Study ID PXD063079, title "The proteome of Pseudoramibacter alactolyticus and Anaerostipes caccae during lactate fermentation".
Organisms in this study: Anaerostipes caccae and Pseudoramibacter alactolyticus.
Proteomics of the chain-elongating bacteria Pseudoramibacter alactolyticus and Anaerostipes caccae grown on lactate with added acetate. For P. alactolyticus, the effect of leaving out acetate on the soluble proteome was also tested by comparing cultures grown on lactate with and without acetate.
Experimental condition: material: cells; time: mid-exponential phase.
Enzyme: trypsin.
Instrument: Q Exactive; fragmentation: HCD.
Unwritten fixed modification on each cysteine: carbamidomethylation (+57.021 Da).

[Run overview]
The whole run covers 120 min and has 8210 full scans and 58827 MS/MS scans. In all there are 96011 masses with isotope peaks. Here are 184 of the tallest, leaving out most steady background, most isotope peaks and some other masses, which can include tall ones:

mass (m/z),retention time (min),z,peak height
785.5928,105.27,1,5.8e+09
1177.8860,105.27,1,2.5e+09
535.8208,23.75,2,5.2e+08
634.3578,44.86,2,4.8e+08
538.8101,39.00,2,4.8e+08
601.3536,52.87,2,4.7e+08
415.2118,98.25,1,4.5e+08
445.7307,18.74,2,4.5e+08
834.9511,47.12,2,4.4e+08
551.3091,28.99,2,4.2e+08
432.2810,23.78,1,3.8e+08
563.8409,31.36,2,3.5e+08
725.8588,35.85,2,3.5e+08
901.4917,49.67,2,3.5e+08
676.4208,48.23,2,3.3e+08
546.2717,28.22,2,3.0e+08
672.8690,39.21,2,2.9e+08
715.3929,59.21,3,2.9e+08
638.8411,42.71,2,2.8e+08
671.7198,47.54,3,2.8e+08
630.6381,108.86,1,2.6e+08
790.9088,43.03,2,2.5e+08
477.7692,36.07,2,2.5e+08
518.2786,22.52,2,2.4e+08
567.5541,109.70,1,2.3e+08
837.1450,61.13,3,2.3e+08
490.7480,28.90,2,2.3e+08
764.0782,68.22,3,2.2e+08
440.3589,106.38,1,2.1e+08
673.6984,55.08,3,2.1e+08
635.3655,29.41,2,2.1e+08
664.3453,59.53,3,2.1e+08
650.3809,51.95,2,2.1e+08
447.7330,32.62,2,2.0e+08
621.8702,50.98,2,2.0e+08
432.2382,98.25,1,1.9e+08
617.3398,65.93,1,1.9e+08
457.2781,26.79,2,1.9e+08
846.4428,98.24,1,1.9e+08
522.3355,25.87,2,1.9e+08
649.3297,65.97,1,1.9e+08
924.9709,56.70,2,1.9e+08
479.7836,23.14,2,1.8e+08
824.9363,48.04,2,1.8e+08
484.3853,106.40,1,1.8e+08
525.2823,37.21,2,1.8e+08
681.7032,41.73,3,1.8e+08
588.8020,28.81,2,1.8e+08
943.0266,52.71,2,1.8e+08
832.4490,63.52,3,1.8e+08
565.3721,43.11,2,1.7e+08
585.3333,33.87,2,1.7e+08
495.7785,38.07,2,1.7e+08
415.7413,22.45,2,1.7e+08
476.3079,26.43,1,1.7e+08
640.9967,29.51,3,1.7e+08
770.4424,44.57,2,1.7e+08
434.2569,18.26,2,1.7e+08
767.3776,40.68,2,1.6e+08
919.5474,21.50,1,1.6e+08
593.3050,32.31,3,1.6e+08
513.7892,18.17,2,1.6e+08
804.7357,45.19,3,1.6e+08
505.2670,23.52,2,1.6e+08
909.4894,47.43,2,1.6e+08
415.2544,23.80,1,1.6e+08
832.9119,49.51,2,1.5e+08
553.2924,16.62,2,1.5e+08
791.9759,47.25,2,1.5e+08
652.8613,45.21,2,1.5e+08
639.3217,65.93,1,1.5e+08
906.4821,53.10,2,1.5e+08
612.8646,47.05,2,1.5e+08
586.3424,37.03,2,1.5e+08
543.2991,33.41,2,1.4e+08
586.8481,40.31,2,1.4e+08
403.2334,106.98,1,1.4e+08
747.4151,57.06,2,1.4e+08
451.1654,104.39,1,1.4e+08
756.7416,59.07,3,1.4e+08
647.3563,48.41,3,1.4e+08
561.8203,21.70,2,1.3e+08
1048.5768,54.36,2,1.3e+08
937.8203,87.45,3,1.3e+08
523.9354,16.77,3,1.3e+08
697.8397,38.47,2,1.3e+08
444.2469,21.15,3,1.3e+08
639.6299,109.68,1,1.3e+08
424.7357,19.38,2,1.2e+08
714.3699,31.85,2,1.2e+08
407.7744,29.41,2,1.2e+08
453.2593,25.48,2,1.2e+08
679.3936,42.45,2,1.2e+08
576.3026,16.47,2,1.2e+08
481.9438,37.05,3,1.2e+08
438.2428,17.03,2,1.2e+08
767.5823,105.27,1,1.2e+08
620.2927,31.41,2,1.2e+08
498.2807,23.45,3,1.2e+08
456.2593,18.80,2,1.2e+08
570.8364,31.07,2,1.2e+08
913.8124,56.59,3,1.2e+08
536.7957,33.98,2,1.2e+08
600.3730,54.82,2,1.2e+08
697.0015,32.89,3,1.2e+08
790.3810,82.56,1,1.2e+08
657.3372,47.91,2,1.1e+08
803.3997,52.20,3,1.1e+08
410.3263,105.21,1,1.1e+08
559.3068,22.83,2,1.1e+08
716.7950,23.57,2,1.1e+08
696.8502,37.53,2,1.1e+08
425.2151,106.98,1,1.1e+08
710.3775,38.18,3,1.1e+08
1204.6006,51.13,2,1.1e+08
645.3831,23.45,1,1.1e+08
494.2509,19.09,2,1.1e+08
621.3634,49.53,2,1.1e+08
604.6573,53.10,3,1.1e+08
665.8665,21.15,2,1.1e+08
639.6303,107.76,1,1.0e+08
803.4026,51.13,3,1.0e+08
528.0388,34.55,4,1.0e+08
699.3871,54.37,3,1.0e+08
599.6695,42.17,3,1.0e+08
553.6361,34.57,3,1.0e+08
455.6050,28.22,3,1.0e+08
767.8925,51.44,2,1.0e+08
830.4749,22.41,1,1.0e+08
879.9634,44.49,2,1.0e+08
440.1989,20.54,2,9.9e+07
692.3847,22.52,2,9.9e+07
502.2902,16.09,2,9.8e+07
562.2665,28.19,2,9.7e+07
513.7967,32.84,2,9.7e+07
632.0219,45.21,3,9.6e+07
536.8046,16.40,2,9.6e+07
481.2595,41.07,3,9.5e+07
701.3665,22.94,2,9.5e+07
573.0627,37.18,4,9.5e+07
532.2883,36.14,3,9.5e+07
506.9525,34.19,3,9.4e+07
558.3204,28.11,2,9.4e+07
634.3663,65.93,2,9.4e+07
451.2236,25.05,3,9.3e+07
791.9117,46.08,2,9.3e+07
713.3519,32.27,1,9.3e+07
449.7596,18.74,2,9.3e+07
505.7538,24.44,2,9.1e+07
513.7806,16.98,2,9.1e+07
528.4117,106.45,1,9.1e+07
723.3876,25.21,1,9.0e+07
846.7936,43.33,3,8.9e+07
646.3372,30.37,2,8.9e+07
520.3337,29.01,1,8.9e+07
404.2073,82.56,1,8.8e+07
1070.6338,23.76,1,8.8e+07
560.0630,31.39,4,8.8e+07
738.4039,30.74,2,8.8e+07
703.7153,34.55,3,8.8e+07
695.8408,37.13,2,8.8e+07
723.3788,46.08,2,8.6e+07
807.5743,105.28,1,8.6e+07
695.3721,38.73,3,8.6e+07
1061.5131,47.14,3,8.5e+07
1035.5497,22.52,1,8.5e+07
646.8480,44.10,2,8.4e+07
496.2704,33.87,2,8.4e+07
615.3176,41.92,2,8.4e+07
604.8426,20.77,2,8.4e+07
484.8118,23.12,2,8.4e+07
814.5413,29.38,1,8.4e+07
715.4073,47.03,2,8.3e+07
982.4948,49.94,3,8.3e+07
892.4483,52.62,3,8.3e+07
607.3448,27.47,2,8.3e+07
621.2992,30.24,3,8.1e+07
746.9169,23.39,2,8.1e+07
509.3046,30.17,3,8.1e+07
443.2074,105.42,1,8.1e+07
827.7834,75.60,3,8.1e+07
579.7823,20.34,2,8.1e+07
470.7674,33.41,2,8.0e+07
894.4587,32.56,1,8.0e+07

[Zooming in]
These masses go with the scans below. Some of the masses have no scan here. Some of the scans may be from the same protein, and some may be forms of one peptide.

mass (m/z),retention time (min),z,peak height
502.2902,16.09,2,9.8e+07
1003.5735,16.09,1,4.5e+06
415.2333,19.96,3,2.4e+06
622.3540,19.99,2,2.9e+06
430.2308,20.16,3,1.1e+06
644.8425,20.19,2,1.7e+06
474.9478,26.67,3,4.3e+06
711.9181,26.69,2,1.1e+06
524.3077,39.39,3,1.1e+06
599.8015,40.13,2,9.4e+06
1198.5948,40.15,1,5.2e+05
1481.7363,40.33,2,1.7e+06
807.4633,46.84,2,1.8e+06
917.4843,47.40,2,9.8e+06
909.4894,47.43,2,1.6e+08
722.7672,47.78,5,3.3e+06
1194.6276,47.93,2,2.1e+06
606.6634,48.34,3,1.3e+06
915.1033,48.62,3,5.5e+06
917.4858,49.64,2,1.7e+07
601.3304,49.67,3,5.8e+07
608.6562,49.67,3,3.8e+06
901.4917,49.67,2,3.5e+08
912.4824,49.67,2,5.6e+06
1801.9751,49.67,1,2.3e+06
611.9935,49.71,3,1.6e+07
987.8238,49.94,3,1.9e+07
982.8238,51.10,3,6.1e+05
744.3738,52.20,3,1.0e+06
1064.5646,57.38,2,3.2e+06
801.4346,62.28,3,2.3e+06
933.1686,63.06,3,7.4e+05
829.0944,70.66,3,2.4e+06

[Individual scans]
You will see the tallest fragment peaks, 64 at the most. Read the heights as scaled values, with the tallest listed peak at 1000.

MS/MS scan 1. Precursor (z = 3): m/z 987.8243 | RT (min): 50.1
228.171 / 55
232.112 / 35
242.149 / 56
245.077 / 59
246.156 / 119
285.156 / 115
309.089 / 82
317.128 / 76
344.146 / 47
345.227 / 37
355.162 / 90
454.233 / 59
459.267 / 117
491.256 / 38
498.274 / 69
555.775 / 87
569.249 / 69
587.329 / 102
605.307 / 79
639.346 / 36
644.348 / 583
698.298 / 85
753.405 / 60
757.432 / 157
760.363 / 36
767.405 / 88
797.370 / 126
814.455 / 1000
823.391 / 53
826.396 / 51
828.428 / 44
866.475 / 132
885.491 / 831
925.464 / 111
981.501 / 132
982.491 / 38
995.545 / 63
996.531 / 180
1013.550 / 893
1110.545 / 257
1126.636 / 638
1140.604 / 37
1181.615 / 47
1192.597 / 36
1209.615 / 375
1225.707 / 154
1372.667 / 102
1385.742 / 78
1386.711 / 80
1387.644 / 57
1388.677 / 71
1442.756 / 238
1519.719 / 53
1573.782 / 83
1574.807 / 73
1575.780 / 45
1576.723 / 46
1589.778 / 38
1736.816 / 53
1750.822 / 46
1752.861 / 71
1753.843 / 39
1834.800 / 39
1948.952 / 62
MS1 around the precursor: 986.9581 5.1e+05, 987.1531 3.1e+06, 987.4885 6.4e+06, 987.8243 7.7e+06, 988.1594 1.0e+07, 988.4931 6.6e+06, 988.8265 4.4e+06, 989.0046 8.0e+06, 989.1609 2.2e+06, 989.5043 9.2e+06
Ranking:
1. ANVKPEQVDEVYM(ox)GCVIQAGLGQNVAR - 99%
Annotated peaks: int(VK) (228.171), int(IQ) (242.149), int(DE) (245.077), y2+ (246.156), b3+ (285.156), int(GCV) (317.128), int(VDE) (344.146), y3+ (345.227), int(PEQ) (355.162), int(PEQV) (454.233), y4+ (459.267), b9++ (491.256), b10++ (555.775), y5+ (587.329), b11++ (605.307), b6+ (639.346), y6+ (644.348), int(PEQVDE) (698.298), y7+ (757.432), b13++ (760.363), b7+ (767.405), y8+ (814.455), b8+ (866.475), y9+ (885.491), b9+ (981.501), y10-NH3+ (996.531), y10+ (1013.550), b10+ (1110.545), y11+ (1126.636), a11+ (1181.615), b11-NH3+ (1192.597), b11+ (1209.615), y12+ (1225.707), b12+ (1372.667), y13+ (1385.742), y14+ (1442.756), b13+ (1519.719), b14+ (1576.723), y15+ (1589.778), y16+ (1752.861)

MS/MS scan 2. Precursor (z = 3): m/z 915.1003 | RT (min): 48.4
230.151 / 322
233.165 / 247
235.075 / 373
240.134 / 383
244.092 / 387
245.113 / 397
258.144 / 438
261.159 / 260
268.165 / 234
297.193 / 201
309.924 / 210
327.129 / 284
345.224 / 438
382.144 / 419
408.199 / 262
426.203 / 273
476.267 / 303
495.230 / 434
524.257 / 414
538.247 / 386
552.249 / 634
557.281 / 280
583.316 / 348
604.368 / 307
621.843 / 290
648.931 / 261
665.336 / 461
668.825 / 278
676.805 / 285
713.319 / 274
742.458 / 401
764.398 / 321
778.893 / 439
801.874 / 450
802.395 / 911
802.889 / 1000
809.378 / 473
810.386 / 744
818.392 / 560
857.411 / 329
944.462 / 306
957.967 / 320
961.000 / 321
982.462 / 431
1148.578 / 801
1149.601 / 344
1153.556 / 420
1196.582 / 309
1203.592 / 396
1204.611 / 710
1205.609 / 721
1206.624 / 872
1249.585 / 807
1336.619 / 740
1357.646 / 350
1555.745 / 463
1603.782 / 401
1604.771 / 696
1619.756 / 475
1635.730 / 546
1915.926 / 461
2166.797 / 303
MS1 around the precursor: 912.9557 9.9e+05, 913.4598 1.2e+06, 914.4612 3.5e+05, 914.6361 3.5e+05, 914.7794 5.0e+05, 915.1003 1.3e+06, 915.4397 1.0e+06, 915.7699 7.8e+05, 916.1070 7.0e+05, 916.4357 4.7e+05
Ranking: not identified

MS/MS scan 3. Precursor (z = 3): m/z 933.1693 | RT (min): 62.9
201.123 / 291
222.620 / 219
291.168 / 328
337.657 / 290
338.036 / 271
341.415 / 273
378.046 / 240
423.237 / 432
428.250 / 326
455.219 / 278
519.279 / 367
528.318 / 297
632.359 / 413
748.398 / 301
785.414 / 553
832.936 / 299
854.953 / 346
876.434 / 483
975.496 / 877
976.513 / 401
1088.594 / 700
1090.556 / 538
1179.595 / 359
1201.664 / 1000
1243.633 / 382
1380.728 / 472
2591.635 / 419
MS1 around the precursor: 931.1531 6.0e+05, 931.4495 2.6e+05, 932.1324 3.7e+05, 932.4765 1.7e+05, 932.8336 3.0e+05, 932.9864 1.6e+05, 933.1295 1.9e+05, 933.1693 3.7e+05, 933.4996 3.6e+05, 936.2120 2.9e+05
Ranking:
1. IAKDLDEPIEDKEVLIVEDIIDSGK picked at isotope +1 - 90%
Annotated peaks: y3+ (291.168), b4+ (428.250), y5+ (519.279), y6+ (632.359), b7+ (785.414), b15++ (854.953), y8+ (876.434), y9+ (975.496), y10+ (1088.594), y11+ (1201.664)

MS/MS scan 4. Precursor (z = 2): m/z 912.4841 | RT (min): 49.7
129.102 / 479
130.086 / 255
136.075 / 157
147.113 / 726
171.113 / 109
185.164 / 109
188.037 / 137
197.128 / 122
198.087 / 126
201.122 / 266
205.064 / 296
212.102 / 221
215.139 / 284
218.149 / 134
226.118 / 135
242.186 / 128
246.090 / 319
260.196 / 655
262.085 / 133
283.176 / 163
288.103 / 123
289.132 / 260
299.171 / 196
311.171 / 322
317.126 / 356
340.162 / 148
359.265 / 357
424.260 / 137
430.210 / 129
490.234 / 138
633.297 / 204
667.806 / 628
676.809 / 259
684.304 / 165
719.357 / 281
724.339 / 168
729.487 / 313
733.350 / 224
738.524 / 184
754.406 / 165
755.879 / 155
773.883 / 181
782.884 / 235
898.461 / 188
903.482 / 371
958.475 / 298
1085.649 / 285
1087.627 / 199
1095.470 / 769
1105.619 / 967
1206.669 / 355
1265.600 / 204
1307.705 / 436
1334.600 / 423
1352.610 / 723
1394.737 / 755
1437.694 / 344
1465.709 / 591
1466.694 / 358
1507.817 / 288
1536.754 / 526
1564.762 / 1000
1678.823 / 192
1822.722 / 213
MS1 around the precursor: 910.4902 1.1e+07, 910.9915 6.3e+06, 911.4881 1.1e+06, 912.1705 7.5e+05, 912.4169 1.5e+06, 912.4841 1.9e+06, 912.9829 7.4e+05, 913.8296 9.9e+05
Ranking:
1. MGGALSTTPAADLGSIVIK + a sodium ion in place of a proton (+21.982 Da) (site open) - 90%
Annotated peaks: y1-H2O+ (129.102), y1-NH3+ (130.086), y1+ (147.113), int(LG) (171.113), int(LS) (201.122), y2-H2O+ (242.186), b3+ (246.090), y2+ (260.196), a4+ (289.132), int(GGAL) (299.171), b4+ (317.126), y3+ (359.265), b5+ (430.210), y7+ (729.487), y15++ (754.406), parent-H2O++ (903.482), b11+ (958.475), y11-H2O+ (1087.627), b12+ (1095.470), y11+ (1105.619), y12+ (1206.669), b14+ (1265.600), y13+ (1307.705), b15-H2O+ (1334.600), b15+ (1352.610), y14+ (1394.737), a16+ (1437.694), b16+ (1465.709), y15+ (1507.817), b17+ (1564.762)

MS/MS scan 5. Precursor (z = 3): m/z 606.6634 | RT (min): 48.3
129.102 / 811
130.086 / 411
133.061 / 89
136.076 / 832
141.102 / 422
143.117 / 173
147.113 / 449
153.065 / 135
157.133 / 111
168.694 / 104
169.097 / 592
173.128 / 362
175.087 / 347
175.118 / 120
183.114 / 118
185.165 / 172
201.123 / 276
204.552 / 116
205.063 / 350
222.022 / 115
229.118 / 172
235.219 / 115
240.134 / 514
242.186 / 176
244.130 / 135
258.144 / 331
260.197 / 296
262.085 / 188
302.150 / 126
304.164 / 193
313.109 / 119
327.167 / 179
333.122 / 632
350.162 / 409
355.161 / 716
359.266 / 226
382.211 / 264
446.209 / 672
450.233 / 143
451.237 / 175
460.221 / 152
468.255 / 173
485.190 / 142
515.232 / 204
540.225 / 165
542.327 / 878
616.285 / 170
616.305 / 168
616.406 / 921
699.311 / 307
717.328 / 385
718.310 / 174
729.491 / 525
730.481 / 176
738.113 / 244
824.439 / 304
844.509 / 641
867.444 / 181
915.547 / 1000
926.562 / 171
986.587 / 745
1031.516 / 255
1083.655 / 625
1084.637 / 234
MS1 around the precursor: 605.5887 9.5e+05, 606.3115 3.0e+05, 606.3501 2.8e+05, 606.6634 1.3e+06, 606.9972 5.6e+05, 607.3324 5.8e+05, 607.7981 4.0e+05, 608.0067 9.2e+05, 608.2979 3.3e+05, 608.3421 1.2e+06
Compared with scan 4, the neutral mass is about 5.99 Da lighter. Recurring here: scan 4's y1+, y2+, y3+ and y7+.
Ranking:
1. M(ox)GGALSTTPAADLGSIVIK - 99%
Annotated peaks: y1-H2O+ (129.102), y1-NH3+ (130.086), int(PA-CO) (141.102), y1+ (147.113), int(PA) (169.097), int(LS-CO) (173.128), int(LS-H2O) (183.114), int(LS) (201.123), b2+ (205.063), int(DL) (229.118), int(PAA) (240.134), y2-H2O+ (242.186), int(LGS) (258.144), y2+ (260.197), b3+ (262.085), b4+ (333.122), int(PAAD) (355.161), y3+ (359.266), b5-CH4SO+ (382.211), b5+ (446.209), b6-H2O+ (515.232), y11++ (542.327), b7-H2O+ (616.285), y6+ (616.406), b8-H2O+ (717.328), y7+ (729.491), y8+ (844.509), y9+ (915.547), y10+ (986.587), y11+ (1083.655)

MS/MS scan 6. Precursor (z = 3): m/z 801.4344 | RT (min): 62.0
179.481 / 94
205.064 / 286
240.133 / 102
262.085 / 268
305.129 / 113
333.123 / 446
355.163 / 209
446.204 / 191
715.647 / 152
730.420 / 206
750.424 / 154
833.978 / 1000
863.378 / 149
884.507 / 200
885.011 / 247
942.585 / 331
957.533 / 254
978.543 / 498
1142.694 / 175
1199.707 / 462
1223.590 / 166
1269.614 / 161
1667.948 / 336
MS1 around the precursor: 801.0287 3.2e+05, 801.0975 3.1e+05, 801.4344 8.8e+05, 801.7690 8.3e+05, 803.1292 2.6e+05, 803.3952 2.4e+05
Ranking:
1. M(ox)GGALSTTPAADLGSIVIKEALNR picked at isotope +1 - 90%
Annotated peaks: b2+ (205.064), int(PAA) (240.133), b3+ (262.085), a4+ (305.129), b4+ (333.123), int(PAAD) (355.163), b5+ (446.204), y6+ (730.420), y16++ (833.978), y17++ (884.507), y17++ 13C (885.011), y8+ (942.585), y19++ (978.543), y10+ (1142.694), y11+ (1199.707)

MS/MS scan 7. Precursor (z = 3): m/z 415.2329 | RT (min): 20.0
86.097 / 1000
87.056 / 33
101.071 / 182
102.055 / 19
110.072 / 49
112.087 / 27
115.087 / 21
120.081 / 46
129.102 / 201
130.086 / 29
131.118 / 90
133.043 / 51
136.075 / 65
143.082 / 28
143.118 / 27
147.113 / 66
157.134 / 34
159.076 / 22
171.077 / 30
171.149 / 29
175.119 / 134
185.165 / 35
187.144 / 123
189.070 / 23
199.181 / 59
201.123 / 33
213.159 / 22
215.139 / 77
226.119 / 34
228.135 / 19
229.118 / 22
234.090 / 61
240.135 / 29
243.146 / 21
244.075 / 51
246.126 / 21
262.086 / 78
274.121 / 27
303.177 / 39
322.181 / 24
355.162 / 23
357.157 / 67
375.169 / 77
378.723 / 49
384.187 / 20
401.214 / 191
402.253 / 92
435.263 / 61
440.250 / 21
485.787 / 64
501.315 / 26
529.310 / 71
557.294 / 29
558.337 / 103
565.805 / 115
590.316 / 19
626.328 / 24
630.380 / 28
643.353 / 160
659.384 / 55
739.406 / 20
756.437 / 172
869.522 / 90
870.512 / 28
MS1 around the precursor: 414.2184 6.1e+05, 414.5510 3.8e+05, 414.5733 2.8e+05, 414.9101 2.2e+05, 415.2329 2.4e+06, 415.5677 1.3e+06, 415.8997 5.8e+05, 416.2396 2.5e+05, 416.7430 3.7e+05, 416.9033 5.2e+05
Ranking:
1. ICTLLNKPER - 99%
Annotated peaks: imm. L/I (86.097), imm. N (87.056), imm. E (102.055), imm. R-NH3 (112.087), imm. C(cam) (133.043), y1+ (175.119), int(TL-CO) (187.144), int(TL) (215.139), int(LN) (228.135), int(CT-CO) (234.090), int(NK) (243.146), int(CT-H2O) (244.075), a2+ (246.126), int(CT) (262.086), b2+ (274.121), y5++ (322.181), b3-H2O+ (357.157), b3+ (375.169), y6++ (378.723), y3-NH3+ (384.187), y3+ (401.214), y7++ (435.263), y8++ (485.787), y4+ (529.310), y9-NH3++ (557.294), y9++ (565.805), y5-NH3+ (626.328), y5+ (643.353), y6-NH3+ (739.406), y6+ (756.437), y7+ (869.522)

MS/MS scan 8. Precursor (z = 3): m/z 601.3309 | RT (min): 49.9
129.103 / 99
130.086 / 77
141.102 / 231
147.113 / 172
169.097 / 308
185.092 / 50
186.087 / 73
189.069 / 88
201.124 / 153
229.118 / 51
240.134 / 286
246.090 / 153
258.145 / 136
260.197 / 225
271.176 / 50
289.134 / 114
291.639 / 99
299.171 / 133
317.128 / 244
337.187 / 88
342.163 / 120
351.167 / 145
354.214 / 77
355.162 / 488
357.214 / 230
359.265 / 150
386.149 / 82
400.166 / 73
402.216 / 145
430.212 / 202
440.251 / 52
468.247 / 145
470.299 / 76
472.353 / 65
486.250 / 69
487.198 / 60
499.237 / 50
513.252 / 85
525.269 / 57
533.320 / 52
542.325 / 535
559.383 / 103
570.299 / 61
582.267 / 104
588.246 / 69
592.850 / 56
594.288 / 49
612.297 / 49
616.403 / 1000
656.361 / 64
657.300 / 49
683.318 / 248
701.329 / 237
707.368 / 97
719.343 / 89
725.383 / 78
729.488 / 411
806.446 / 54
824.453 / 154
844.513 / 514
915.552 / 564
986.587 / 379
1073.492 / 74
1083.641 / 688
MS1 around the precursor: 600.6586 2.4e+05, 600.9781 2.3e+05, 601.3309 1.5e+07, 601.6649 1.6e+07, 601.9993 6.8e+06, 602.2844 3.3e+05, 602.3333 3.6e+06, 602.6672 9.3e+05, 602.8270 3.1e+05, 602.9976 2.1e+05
Relative to scan 5, the neutral mass is about 16.00 Da lighter. The peaks in common include scan 5's y3+, y6+, y7+, y8+, y9+, y10+, y11+ and y11++. Moved by the same mass: scan 5's b2+ to 189.069, b3+ to 246.090, b4+ to 317.128, b5+ to 430.212.
Ranking:
1. MGGALSTTPAADLGSIVIK - 99%
Annotated peaks: y1-H2O+ (129.103), y1-NH3+ (130.086), int(PA-CO) (141.102), y1+ (147.113), int(PA) (169.097), int(GGA) (186.087), b2+ (189.069), int(LS) (201.124), int(DL) (229.118), int(PAA) (240.134), b3+ (246.090), int(LGS) (258.145), y2+ (260.197), a4+ (289.134), int(GGAL) (299.171), b4+ (317.128), int(PAAD) (355.162), int(GSIV) (357.214), y3+ (359.265), a5+ (402.216), b5+ (430.212), int(PAADL) (468.247), y4+ (472.353), b6-H2O+ (499.237), int(PAADLG) (525.269), y11-H2O++ (533.320), y11++ (542.325), y5+ (559.383), y12++ (592.850), y6+ (616.403), b8-H2O+ (701.329), b8+ (719.343), y7+ (729.488), y8+ (844.513), y9+ (915.552), y10+ (986.587), b12+ (1073.492), y11+ (1083.641)

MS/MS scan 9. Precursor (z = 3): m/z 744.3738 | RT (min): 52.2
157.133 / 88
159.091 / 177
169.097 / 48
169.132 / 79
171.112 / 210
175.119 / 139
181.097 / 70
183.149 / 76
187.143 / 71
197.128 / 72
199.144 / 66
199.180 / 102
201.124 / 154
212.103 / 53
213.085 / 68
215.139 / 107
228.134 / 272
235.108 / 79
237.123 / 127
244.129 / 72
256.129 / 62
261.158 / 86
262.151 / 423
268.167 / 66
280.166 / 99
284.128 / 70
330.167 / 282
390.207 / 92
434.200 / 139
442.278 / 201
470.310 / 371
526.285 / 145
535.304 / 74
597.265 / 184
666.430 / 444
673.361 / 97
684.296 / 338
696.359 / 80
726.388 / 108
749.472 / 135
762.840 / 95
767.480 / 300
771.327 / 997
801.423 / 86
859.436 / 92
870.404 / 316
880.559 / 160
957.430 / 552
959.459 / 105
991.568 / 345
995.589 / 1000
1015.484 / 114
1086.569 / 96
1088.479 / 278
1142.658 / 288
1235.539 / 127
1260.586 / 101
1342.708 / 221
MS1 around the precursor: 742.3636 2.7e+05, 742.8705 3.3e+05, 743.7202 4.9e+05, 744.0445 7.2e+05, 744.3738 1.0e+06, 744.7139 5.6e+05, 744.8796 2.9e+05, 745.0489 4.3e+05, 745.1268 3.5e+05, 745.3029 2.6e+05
Ranking:
1. RITVPVTIDFMSVSSYGDSR picked at isotope +1 - 90%
Annotated peaks: int(VP-CO) (169.132), y1+ (175.119), int(IT-CO) (187.143), int(VP) (197.128), int(TV) (201.124), int(IT) (215.139), y2+ (262.151), int(TID) (330.167), y4+ (434.200), b4+ (470.310), int(PVTID) (526.285), y5+ (597.265), b6+ (666.430), int(PVTIDF) (673.361), y6+ (684.296), b7-H2O+ (749.472), b7+ (767.480), y7+ (771.327), y8+ (870.404), b8+ (880.559), y9+ (957.430), b9+ (995.589), y10+ (1088.479), b10+ (1142.658), y11+ (1235.539), b12-H2O+ (1342.708)

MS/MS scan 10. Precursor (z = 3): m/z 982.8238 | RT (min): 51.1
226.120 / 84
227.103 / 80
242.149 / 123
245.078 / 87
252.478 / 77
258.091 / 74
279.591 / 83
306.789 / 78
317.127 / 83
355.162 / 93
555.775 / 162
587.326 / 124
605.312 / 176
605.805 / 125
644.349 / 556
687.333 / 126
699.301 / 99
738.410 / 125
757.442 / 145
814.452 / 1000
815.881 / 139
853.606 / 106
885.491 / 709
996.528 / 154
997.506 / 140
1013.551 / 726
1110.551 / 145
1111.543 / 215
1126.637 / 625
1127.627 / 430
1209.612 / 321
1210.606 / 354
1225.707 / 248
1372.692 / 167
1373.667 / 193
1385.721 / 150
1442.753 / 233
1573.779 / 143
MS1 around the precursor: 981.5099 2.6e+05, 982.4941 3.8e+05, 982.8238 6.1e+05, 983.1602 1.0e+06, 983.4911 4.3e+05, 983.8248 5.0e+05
Relative to scan 1, this peptide measures about 15.00 Da lighter. Recurring here: that scan's y7+, y8+, y9+, y10+, y11+, y12+, y13+ and y14+.
Ranking:
1. AN(deam)VKPEQVDEVYMGCVIQAGLGQNVAR - 50%
2. ANVKPEQVDEVYMGCVIQAGLGQNVAR picked at isotope +1 - 10%
3. ANVKPEQ(deam)VDEVYMGCVIQAGLGQNVAR - 10%
Annotated peaks for the leading candidate: int(PE) (227.103), int(IQ) (242.149), int(DE) (245.078), int(GCV) (317.127), int(PEQ) (355.162), y5+ (587.326), b11++ (605.805), y6+ (644.349), b12++ (687.333), y7+ (757.442), y8+ (814.452), y9+ (885.491), y10-NH3+ (996.528), y10+ (1013.551), b10+ (1111.543), y11+ (1126.637), b11+ (1210.606), y12+ (1225.707), b12+ (1373.667), y13+ (1385.721), y14+ (1442.753), y15+ (1573.779)

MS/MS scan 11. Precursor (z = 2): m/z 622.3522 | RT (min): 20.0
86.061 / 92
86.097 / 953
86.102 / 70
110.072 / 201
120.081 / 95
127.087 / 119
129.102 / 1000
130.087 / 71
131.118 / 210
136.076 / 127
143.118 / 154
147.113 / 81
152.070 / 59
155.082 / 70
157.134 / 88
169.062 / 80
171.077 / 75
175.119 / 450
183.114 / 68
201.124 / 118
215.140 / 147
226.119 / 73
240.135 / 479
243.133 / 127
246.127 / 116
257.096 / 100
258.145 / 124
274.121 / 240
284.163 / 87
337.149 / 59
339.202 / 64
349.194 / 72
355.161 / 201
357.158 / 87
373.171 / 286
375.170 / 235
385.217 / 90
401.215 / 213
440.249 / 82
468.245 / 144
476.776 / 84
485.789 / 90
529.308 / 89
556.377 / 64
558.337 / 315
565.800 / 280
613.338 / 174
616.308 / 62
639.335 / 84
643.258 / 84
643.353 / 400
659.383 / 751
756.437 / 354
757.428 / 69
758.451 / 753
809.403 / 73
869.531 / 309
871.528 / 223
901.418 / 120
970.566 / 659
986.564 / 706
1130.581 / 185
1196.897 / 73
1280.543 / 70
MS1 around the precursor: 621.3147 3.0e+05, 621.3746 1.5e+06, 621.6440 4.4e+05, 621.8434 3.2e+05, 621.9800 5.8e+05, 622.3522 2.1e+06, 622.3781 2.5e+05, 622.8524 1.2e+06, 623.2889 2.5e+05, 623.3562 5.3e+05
Same neutral mass as scan 7, at another charge and at about the same time. Recurring here: that scan's y1+, y3+, y4+, y5+, y6+, y7+, y8++ and y9++.
Ranking:
1. ICTLLNKPER - 90%
Annotated peaks: imm. L/I (86.097), y1+ (175.119), a2+ (246.127), b2+ (274.121), b3-H2O+ (357.158), b3+ (375.170), y3+ (401.215), y8-H2O++ (476.776), y8++ (485.789), y4+ (529.308), y9++ (565.800), parent-H2O++ (613.338), y5+ (643.353), y6+ (756.437), y7+ (869.531), y8+ (970.566)

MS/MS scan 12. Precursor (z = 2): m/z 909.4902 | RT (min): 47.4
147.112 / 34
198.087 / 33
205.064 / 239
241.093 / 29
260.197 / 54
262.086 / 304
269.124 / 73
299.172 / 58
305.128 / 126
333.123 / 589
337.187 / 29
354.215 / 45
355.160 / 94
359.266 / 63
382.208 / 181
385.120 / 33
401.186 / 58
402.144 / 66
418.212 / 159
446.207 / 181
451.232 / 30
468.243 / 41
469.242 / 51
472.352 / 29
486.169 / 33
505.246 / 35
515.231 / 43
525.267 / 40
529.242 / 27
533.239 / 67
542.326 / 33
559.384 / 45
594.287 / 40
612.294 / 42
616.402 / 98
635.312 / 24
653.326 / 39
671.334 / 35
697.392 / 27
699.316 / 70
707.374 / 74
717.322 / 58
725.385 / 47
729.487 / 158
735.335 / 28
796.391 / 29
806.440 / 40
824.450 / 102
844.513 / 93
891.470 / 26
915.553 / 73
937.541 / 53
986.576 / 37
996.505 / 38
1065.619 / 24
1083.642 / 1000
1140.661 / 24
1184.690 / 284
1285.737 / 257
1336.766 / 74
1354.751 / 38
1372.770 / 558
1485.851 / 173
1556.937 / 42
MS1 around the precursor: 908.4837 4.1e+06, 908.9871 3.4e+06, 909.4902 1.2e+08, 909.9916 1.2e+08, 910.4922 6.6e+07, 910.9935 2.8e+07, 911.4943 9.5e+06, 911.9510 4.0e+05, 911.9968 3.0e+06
The same neutral mass as scan 5, at another charge. Recurring here: that scan's y2+, y3+, y6+, y7+, y8+, y9+, y11+ and y11++.
Ranking:
1. M(ox)GGALSTTPAADLGSIVIK - 99%
Annotated peaks: y1+ (147.112), b3-CH4SO+ (198.087), b2+ (205.064), y2+ (260.197), b3+ (262.086), b4-CH4SO+ (269.124), int(GGAL) (299.172), a4+ (305.128), b4+ (333.123), int(PAAD) (355.160), y3+ (359.266), b5-CH4SO+ (382.208), a5+ (418.212), b5+ (446.207), int(PAADL) (468.243), b6-CH4SO+ (469.242), y4+ (472.352), a6+ (505.246), b6-H2O+ (515.231), int(PAADLG) (525.267), b6+ (533.239), y11++ (542.326), y5+ (559.384), y6+ (616.402), b8-CH4SO+ (671.334), b8-H2O+ (717.322), y7+ (729.487), b8+ (735.335), y8+ (844.513), y9+ (915.553), y11+ (1083.642), y12+ (1184.690), y13+ (1285.737), y14-H2O+ (1354.751), y14+ (1372.770), y15+ (1485.851)

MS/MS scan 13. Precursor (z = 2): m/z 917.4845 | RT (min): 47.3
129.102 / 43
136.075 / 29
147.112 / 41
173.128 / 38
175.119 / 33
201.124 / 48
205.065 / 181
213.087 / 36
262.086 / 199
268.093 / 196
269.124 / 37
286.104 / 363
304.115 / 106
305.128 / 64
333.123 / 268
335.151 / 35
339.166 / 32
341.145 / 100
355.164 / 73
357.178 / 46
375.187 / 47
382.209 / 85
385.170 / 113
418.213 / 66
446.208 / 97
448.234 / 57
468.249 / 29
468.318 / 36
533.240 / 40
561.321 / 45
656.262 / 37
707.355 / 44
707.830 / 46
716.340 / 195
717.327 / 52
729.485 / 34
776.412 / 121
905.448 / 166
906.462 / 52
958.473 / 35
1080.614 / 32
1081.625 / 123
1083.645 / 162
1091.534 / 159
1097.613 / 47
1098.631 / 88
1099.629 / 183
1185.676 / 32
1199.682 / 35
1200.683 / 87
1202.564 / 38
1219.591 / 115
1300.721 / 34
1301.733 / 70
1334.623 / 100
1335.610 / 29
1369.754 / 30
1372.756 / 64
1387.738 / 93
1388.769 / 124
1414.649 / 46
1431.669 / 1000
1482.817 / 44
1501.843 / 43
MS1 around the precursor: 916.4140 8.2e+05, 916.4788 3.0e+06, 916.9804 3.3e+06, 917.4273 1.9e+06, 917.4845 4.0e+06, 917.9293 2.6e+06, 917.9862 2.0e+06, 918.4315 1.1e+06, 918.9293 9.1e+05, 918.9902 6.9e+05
Against scan 5, this peptide measures about 15.99 Da heavier. Recurring here: scan 5's b2+, b3+, b4+, b5+, y1+ and y7+. Moved by the same mass: scan 5's y11+ to 1099.629.
Ranking:
1. M(ox)GGALSTTP(ox)AADLGSIVIK - 70%
Annotated peaks: y1-H2O+ (129.102), y1+ (147.112), b2+ (205.065), b3+ (262.086), b4-CH4SO+ (269.124), a4+ (305.128), b4+ (333.123), int(TP(ox)AA) (357.178), b5-CH4SO+ (382.209), a5+ (418.213), b5+ (446.208), b6+ (533.240), b8-H2O+ (717.327), y7+ (729.485), y11-H2O+ (1081.625), y11+ (1099.629), y12+ (1200.683), y13+ (1301.733), y14+ (1388.769), y15+ (1501.843)

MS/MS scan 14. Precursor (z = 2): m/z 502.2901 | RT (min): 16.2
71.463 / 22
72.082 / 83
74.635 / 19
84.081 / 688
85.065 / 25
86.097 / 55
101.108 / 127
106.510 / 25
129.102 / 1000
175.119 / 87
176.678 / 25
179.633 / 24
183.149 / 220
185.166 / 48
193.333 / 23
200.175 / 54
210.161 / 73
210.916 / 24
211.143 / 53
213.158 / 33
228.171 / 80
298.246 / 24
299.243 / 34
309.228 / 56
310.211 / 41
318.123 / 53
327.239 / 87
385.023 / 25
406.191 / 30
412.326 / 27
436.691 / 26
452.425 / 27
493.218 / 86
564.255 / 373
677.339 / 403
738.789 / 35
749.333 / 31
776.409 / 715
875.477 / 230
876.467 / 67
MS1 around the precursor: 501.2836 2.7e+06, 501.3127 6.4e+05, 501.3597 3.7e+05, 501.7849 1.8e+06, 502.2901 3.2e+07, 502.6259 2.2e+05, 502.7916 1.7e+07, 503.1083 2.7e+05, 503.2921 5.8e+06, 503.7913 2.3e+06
Ranking:
1. KVVIASACR - 99%
Annotated peaks: imm. V (72.082), imm. K-NH3 (84.081), imm. L/I (86.097), a1+ (101.108), y1+ (175.119), int(VI-CO) (185.166), a2+ (200.175), b2-H2O+ (210.161), b2-NH3+ (211.143), int(VI) (213.158), b2+ (228.171), a3+ (299.243), b3-H2O+ (309.228), b3-NH3+ (310.211), y2-NH3+ (318.123), b3+ (327.239), y3+ (406.191), y4+ (493.218), y5+ (564.255), y6+ (677.339), y7+ (776.409), y8+ (875.477)

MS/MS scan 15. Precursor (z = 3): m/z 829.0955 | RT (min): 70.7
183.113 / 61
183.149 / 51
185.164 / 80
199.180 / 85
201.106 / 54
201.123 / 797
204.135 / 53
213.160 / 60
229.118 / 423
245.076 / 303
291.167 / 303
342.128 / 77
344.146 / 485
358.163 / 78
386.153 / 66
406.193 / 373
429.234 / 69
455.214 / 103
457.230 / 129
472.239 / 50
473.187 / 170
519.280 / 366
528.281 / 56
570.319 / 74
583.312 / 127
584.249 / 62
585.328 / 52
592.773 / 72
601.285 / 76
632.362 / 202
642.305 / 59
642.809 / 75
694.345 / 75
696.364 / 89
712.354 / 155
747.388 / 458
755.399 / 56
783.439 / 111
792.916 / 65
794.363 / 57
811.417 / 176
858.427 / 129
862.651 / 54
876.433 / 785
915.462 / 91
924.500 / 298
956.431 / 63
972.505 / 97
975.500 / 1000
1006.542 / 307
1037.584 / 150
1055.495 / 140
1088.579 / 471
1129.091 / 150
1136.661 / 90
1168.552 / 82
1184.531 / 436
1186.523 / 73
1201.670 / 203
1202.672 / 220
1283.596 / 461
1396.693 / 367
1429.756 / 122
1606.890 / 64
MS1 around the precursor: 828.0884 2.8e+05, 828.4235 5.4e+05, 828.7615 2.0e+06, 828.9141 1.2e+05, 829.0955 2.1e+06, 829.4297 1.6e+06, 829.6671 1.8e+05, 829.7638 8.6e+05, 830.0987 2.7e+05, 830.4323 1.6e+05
Ranking:
1. DLDEPIEDKEVLIVEDIIDSGK picked at isotope +1 - 99%
Annotated peaks: int(VL-CO) (185.164), a2+ (201.123), y2+ (204.135), int(VL) (213.160), b2+ (229.118), int(DE) (245.076), y3+ (291.167), int(DEP) (342.128), b3+ (344.146), int(LDE) (358.163), y4+ (406.193), int(IIDS) (429.234), int(LDEP) (455.214), int(IVED) (457.230), int(DKEV) (472.239), b4+ (473.187), y5+ (519.280), int(PIEDK) (583.312), b10-NH3++ (584.249), b10++ (592.773), y6+ (632.362), b11++ (642.305), b11++ 13C (642.809), int(PIEDKE) (712.354), y7+ (747.388), b13++ (755.399), b7-H2O+ (794.363), y8-H2O+ (858.427), y8+ (876.433), y9+ (975.500), y18++ (1006.542), b9+ (1055.495), y10+ (1088.579), b10+ (1184.531), y11+ (1201.670), y11+ 13C (1202.672), b11+ (1283.596), b12+ (1396.693)

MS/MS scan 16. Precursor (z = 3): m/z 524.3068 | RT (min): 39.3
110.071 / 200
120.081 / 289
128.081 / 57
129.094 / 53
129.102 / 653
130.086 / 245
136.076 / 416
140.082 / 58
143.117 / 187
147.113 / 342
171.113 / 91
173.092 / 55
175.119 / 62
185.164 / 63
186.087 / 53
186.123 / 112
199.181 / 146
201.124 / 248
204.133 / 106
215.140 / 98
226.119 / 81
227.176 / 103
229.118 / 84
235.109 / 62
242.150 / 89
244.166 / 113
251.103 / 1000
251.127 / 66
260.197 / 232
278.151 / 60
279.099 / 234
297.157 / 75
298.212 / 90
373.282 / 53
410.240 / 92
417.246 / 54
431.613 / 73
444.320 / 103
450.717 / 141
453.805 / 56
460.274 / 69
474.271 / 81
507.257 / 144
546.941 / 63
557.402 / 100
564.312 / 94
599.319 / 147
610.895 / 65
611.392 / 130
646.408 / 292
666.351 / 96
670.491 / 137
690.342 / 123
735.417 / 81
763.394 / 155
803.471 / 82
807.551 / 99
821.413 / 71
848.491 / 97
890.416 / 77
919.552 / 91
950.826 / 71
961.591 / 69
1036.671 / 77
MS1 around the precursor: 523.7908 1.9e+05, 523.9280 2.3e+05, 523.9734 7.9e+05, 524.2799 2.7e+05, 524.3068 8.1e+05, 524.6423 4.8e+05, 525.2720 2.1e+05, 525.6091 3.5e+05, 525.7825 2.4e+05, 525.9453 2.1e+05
Ranking:
1. DYAGKEVHLIAILK picked at isotope +1 - 99%
Annotated peaks: imm. H (110.071), y1-H2O+ (129.102), y1-NH3+ (130.086), imm. Y (136.076), y1+ (147.113), int(GK) (186.123), int(LI-CO) (199.181), int(EV-CO) (201.124), int(LI) (227.176), int(EV) (229.118), int(YA) (235.109), a2+ (251.103), y2+ (260.197), b2+ (279.099), int(LIA) (298.212), y3+ (373.282), y4+ (444.320), b8++ (450.717), y8++ (453.805), b9++ (507.257), y5+ (557.402), b11++ (599.319), y11++ (610.895), y11++ 13C (611.392), y12++ (646.408), y6+ (670.491), y7+ (807.551)

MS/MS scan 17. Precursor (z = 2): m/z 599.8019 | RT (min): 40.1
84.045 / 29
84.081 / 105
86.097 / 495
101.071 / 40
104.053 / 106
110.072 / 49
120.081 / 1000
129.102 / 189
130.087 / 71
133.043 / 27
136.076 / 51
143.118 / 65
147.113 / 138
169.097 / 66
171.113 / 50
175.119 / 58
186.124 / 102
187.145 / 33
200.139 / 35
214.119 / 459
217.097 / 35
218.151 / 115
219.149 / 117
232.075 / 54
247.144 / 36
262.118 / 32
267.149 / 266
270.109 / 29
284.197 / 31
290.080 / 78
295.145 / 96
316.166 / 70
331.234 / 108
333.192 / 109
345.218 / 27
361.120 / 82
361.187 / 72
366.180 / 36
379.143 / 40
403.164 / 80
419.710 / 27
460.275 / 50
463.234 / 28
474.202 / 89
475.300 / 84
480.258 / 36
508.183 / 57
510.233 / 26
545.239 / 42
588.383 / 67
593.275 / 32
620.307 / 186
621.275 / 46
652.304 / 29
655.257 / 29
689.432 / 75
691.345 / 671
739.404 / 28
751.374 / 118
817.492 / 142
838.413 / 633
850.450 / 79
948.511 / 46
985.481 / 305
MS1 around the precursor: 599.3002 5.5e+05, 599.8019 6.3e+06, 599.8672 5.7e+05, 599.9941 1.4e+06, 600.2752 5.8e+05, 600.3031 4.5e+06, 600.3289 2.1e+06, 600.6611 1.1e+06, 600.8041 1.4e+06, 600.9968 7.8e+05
Ranking:
1. GGVFFACELAK - 99%
Annotated peaks: imm. E-H2O (84.045), imm. K-NH3 (84.081), imm. L/I (86.097), imm. F (120.081), y1-H2O+ (129.102), y1-NH3+ (130.087), imm. C(cam) (133.043), y1+ (147.113), a3+ (186.124), y2-H2O+ (200.139), b3+ (214.119), y2+ (218.151), int(VF-CO) (219.149), int(AC) (232.075), int(VF) (247.144), int(FF-CO) (267.149), int(CE) (290.080), int(FF) (295.145), y3+ (331.234), a4+ (333.192), int(ACE) (361.120), b4+ (361.187), int(FFA) (366.180), int(FAC) (379.143), int(CEL) (403.164), y7++ (419.710), y4+ (460.275), int(ACEL) (474.202), int(FACE) (508.183), y5+ (620.307), y6+ (691.345), y7+ (838.413), y8+ (985.481)

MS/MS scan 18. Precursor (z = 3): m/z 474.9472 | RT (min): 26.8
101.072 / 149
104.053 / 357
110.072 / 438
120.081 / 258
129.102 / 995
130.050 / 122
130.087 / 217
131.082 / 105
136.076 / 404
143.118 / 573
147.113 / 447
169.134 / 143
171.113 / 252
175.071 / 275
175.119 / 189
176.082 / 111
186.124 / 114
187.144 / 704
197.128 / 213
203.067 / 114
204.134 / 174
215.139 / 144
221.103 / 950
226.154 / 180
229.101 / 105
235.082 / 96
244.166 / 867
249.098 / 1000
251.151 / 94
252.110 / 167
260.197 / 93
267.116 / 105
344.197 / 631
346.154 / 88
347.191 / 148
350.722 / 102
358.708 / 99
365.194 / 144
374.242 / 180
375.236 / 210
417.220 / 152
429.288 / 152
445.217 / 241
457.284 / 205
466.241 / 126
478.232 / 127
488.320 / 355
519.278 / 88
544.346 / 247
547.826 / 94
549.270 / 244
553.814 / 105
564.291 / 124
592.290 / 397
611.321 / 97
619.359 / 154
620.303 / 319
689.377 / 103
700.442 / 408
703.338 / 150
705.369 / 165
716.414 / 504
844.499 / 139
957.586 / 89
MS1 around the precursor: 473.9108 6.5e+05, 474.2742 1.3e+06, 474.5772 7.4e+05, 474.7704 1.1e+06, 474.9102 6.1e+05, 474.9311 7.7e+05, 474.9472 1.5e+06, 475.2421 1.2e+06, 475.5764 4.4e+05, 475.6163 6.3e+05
Ranking:
1. TLNHLKPMLLSR - 99%
Annotated peaks: imm. M (104.053), imm. H (110.072), y1+ (175.119), a2+ (187.144), b2-H2O+ (197.128), b2+ (215.139), y6++ (358.708), int(LNH) (365.194), y3+ (375.236), b4+ (466.241), y4+ (488.320), y9++ (547.826), y5+ (619.359), y6+ (716.414), y7+ (844.499), y8+ (957.586)
Probably mixed in: MNKSELVAAMAEK, 3+, precursor 474.58. Ions: y1+ (147.113), y3+ (347.191), y4+ (478.232), y5+ (549.270), y6+ (620.303)

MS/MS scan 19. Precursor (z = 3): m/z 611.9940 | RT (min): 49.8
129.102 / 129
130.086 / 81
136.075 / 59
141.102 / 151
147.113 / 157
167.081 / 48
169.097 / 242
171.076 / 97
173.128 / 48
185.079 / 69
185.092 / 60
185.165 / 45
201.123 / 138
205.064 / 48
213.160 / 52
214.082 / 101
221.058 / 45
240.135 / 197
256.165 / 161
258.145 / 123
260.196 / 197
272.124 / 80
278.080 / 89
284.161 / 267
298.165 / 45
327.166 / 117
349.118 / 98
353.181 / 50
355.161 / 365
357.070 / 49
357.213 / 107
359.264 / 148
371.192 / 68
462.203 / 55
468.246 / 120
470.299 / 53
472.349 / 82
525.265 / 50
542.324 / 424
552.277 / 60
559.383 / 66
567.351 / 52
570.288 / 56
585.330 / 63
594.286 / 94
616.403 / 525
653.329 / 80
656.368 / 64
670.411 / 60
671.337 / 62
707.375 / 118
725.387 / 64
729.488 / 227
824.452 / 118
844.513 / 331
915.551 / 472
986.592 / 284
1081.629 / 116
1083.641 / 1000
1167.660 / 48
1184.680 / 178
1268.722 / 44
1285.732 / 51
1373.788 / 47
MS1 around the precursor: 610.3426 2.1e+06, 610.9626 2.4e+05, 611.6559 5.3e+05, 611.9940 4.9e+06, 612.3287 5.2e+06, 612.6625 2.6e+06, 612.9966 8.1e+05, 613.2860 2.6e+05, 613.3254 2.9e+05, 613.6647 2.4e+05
Compared with scan 8, the neutral mass is about 31.99 Da heavier. The peaks in common include scan 8's y5+, y6+, y7+, y8+, y9+, y10+, y11+ and y11++. Moved by the same mass: scan 8's b2+ to 221.058, b3+ to 278.080, b4+ to 349.118, b5+ to 462.203.
Ranking:
1. M(diox)GGALSTTPAADLGSIVIK - 85%
Annotated peaks: y1-H2O+ (129.102), y1-NH3+ (130.086), int(PA-CO) (141.102), y1+ (147.113), int(PA) (169.097), int(LS-CO) (173.128), int(IV-CO) (185.165), int(LS) (201.123), int(IV) (213.160), b2+ (221.058), int(PAA) (240.135), int(LGS) (258.145), y2+ (260.196), b3+ (278.080), b4+ (349.118), int(PAAD) (355.161), int(GSIV) (357.213), y3+ (359.264), int(TTPA) (371.192), b5+ (462.203), int(PAADL) (468.246), y4+ (472.349), int(PAADLG) (525.265), y11++ (542.324), y5+ (559.383), y6+ (616.403), y7+ (729.488), y8+ (844.513), y9+ (915.551), y10+ (986.592), y11+ (1083.641), y12-NH3+ (1167.660), y12+ (1184.680), y13-NH3+ (1268.722), y13+ (1285.732)

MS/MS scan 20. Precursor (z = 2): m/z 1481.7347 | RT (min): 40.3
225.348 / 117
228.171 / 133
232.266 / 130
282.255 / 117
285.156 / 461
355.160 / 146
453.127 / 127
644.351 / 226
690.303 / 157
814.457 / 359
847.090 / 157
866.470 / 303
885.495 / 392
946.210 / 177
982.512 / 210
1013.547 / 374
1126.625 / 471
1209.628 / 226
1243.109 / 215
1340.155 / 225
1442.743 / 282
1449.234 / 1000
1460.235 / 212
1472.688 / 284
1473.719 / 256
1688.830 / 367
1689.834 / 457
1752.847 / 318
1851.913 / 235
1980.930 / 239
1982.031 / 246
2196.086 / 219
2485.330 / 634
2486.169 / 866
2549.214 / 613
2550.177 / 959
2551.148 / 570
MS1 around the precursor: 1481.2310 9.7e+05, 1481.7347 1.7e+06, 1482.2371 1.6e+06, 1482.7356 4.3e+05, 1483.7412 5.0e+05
Ranking:
1. ANVKPEQVDEVYM(ox)GCVIQAGLGQNVAR picked at isotope +1 - 90%
Annotated peaks: int(VK) (228.171), b3+ (285.156), int(PEQ) (355.160), y6+ (644.351), y8+ (814.457), b8+ (866.470), y9+ (885.495), y10+ (1013.547), y11+ (1126.625), b11+ (1209.628), b23-H2O++ (1243.109), y14+ (1442.743), parent-CH4SO++ (1449.234), y16+ (1752.847), y17+ (1851.913), y18+ (1980.930), b23-NH3+ (2486.169), y23+ (2549.214)

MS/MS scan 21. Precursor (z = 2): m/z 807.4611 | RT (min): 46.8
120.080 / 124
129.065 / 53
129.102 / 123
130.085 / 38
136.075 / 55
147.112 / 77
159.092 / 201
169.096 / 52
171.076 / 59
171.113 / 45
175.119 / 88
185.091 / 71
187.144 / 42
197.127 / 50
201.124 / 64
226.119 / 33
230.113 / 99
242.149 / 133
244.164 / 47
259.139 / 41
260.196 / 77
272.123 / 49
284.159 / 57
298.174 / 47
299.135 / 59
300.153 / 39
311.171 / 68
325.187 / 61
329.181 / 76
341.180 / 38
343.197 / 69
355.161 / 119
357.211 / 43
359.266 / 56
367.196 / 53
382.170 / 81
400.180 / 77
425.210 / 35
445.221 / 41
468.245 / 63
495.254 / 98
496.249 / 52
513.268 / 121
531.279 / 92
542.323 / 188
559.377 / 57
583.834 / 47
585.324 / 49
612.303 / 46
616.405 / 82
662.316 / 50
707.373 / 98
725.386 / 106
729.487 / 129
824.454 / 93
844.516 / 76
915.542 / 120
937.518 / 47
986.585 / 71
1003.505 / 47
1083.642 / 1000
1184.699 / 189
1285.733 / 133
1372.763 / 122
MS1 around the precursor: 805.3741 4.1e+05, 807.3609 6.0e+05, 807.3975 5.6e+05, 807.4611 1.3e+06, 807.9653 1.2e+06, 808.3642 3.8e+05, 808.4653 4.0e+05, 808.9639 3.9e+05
Relative to scan 8, this peptide measures about 188.06 Da lighter. Shared peaks include scan 8's y5+, y6+, y7+, y8+, y9+, y10+, y11+ and y11++. Moved by the same mass: scan 8's b4+ to 129.065 (b2+ here), b5+ to 242.149 (b3+ here), b8+ to 531.279 (b6+ here).
Ranking:
1. GALSTTPAADLGSIVIK - 99%
Annotated peaks: b2+ (129.065), y1-H2O+ (129.102), y1-NH3+ (130.085), y1+ (147.112), int(PA) (169.096), int(LG) (171.113), int(LS) (201.124), b3+ (242.149), y2+ (260.196), int(TTP) (300.153), b4-H2O+ (311.171), b4+ (329.181), int(TPAA) (341.180), int(PAAD) (355.161), int(GSIV) (357.211), y3+ (359.266), int(PAADL) (468.245), b6-H2O+ (513.268), b6+ (531.279), y11++ (542.323), y5+ (559.377), y12-H2O++ (583.834), y6+ (616.405), y7+ (729.487), y8+ (844.516), y9+ (915.542), y10+ (986.585), y11+ (1083.642), y12+ (1184.699), y13+ (1285.733), y14+ (1372.763)

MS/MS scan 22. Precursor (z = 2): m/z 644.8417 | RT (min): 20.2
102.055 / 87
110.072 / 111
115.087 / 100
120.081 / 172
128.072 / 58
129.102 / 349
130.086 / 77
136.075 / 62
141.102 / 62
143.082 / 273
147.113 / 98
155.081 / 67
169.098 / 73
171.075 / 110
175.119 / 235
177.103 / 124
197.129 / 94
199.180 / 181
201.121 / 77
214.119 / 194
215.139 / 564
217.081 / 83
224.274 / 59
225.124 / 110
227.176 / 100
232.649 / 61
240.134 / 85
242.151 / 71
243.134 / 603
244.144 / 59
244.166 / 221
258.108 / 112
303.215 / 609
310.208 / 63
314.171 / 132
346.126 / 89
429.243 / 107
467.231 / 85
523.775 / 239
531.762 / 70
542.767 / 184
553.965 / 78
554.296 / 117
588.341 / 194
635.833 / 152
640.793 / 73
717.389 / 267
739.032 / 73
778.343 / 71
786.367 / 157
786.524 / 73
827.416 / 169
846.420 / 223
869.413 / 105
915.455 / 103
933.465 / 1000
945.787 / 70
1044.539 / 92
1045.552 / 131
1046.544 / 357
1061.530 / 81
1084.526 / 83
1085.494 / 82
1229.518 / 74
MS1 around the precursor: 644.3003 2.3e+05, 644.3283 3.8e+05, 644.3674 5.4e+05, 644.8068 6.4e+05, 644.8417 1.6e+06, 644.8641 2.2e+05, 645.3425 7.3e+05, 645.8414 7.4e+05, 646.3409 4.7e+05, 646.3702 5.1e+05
Ranking:
1. ELISEEAVDKR - 99%
Annotated peaks: a1+ (102.055), y1+ (175.119), int(LI-CO) (199.180), int(IS) (201.121), a2+ (215.139), int(SE) (217.081), b2-H2O+ (225.124), int(LI) (227.176), b2+ (243.134), y2+ (303.215), int(SEE) (346.126), y8++ (467.231), y9++ (523.775), y5+ (588.341), parent-H2O++ (635.833), y6+ (717.389), y7+ (846.420), y8-H2O+ (915.455), y8+ (933.465), y9+ (1046.544)

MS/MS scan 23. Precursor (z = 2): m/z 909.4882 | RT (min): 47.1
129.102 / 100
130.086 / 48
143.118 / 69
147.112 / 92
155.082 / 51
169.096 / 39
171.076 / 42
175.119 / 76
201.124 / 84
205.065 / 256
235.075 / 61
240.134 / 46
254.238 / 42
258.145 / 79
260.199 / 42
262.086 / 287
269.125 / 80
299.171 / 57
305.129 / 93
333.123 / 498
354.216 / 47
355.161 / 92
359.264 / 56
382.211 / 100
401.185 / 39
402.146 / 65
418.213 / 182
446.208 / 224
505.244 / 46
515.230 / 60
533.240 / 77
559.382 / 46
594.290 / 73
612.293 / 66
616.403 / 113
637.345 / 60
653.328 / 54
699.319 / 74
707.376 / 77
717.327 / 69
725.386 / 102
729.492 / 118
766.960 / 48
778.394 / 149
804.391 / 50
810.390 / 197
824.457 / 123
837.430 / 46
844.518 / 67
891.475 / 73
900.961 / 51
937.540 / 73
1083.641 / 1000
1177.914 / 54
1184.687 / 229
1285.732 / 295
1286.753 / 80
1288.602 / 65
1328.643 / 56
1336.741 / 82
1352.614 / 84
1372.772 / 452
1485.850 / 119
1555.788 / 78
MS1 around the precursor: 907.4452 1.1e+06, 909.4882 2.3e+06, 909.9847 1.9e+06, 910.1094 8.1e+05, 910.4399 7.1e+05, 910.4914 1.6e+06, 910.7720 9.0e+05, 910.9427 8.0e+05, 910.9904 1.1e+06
Same precursor as scan 12 and at about the same time. The peaks in common include that scan's y6+, y7+, y8+, y11+, y12+, y13+, y14+ and y15+.
Ranking:
1. M(ox)GGALSTTPAADLGSIVIK - 99%
Annotated peaks: y1-H2O+ (129.102), y1-NH3+ (130.086), y1+ (147.112), int(PA) (169.096), int(LS) (201.124), b2+ (205.065), int(PAA) (240.134), int(LGS) (258.145), y2+ (260.199), b3+ (262.086), b4-CH4SO+ (269.125), int(GGAL) (299.171), a4+ (305.129), b4+ (333.123), int(PAAD) (355.161), y3+ (359.264), b5-CH4SO+ (382.211), a5+ (418.213), b5+ (446.208), a6+ (505.244), b6-H2O+ (515.230), b6+ (533.240), y5+ (559.382), y6+ (616.403), b8-H2O+ (717.327), y7+ (729.492), y8+ (844.518), y11+ (1083.641), y12+ (1184.687), y13+ (1285.732), y14+ (1372.772), y15+ (1485.850)

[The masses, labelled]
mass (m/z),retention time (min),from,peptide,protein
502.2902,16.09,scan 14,KVVIASACR,Acetyl-CoA acetyltransferase (B0M9N4)
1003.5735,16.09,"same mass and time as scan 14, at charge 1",KVVIASACR,Acetyl-CoA acetyltransferase (B0M9N4)
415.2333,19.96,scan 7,ICTLLNKPER,hpt
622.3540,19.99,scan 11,ICTLLNKPER,hpt
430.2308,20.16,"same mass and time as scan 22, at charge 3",ELISEEAVDKR,hpt
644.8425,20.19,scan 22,ELISEEAVDKR,hpt
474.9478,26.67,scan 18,TLNHLKPMLLSR,hpt
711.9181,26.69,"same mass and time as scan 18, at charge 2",TLNHLKPMLLSR,hpt
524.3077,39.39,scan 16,DYAGKEVHLIAILK picked at isotope +1,hpt
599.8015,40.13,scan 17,GGVFFACELAK,hpt
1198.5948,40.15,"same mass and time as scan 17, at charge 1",GGVFFACELAK,hpt
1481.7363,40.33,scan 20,ANVKPEQVDEVYM(ox)GCVIQAGLGQNVAR picked at isotope +1,Acetyl-CoA acetyltransferase (B0M9N4)
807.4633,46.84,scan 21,GALSTTPAADLGSIVIK,Acetyl-CoA acetyltransferase (B0M9N4)
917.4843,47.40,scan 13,M(ox)GGALSTTP(ox)AADLGSIVIK (uncertain),"Acetyl-CoA acetyltransferase (B0M9N4), if the peptide is right"
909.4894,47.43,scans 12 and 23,M(ox)GGALSTTPAADLGSIVIK,Acetyl-CoA acetyltransferase (B0M9N4)
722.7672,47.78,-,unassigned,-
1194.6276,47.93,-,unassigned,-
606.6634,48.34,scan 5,M(ox)GGALSTTPAADLGSIVIK,Acetyl-CoA acetyltransferase (B0M9N4)
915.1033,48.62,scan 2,unassigned,-
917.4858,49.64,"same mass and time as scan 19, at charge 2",M(diox)GGALSTTPAADLGSIVIK,Acetyl-CoA acetyltransferase (B0M9N4)
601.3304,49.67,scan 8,MGGALSTTPAADLGSIVIK,Acetyl-CoA acetyltransferase (B0M9N4)
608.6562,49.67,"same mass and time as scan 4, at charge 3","MGGALSTTPAADLGSIVIK, carrying a sodium ion in place of a proton (+21.982 Da) at an undetermined site",Acetyl-CoA acetyltransferase (B0M9N4)
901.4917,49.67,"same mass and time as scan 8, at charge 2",MGGALSTTPAADLGSIVIK,Acetyl-CoA acetyltransferase (B0M9N4)
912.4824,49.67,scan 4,MGGALSTTPAADLGSIVIK with a sodium ion in place of a proton (+21.982 Da) (unlocalised),Acetyl-CoA acetyltransferase (B0M9N4)
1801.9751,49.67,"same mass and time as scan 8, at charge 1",MGGALSTTPAADLGSIVIK,Acetyl-CoA acetyltransferase (B0M9N4)
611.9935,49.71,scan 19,M(diox)GGALSTTPAADLGSIVIK,Acetyl-CoA acetyltransferase (B0M9N4)
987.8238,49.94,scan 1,ANVKPEQVDEVYM(ox)GCVIQAGLGQNVAR,Acetyl-CoA acetyltransferase (B0M9N4)
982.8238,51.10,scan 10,AN(deam)VKPEQVDEVYMGCVIQAGLGQNVAR (uncertain),"Acetyl-CoA acetyltransferase (B0M9N4), if the peptide is right"
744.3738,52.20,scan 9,RITVPVTIDFMSVSSYGDSR picked at isotope +1,hpt
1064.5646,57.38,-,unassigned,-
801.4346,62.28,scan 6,M(ox)GGALSTTPAADLGSIVIKEALNR picked at isotope +1,Acetyl-CoA acetyltransferase (B0M9N4)
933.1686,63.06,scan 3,IAKDLDEPIEDKEVLIVEDIIDSGK picked at isotope +1,hpt
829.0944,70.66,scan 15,DLDEPIEDKEVLIVEDIIDSGK picked at isotope +1,hpt

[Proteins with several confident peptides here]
- Scans 1, 4, 5, 6, 8, 12, 14, 19, 20, 21 and 23: 5 peptides of Acetyl-CoA acetyltransferase (ANACAC_00256, B0M9N4, Anaerostipes caccae). These scans cover residues 4-12 and 18-68 of its 393 residues. Scans 10 and 13 may belong here too.
- Scans 3, 7, 9, 11, 15, 16, 17, 18 and 22: 8 peptides of Hypoxanthine phosphoribosyltransferase (hpt, B0MEQ8, Anaerostipes caccae). These scans cover residues 8-18, 29-73, 81-117 and 124-133 of its 174 residues.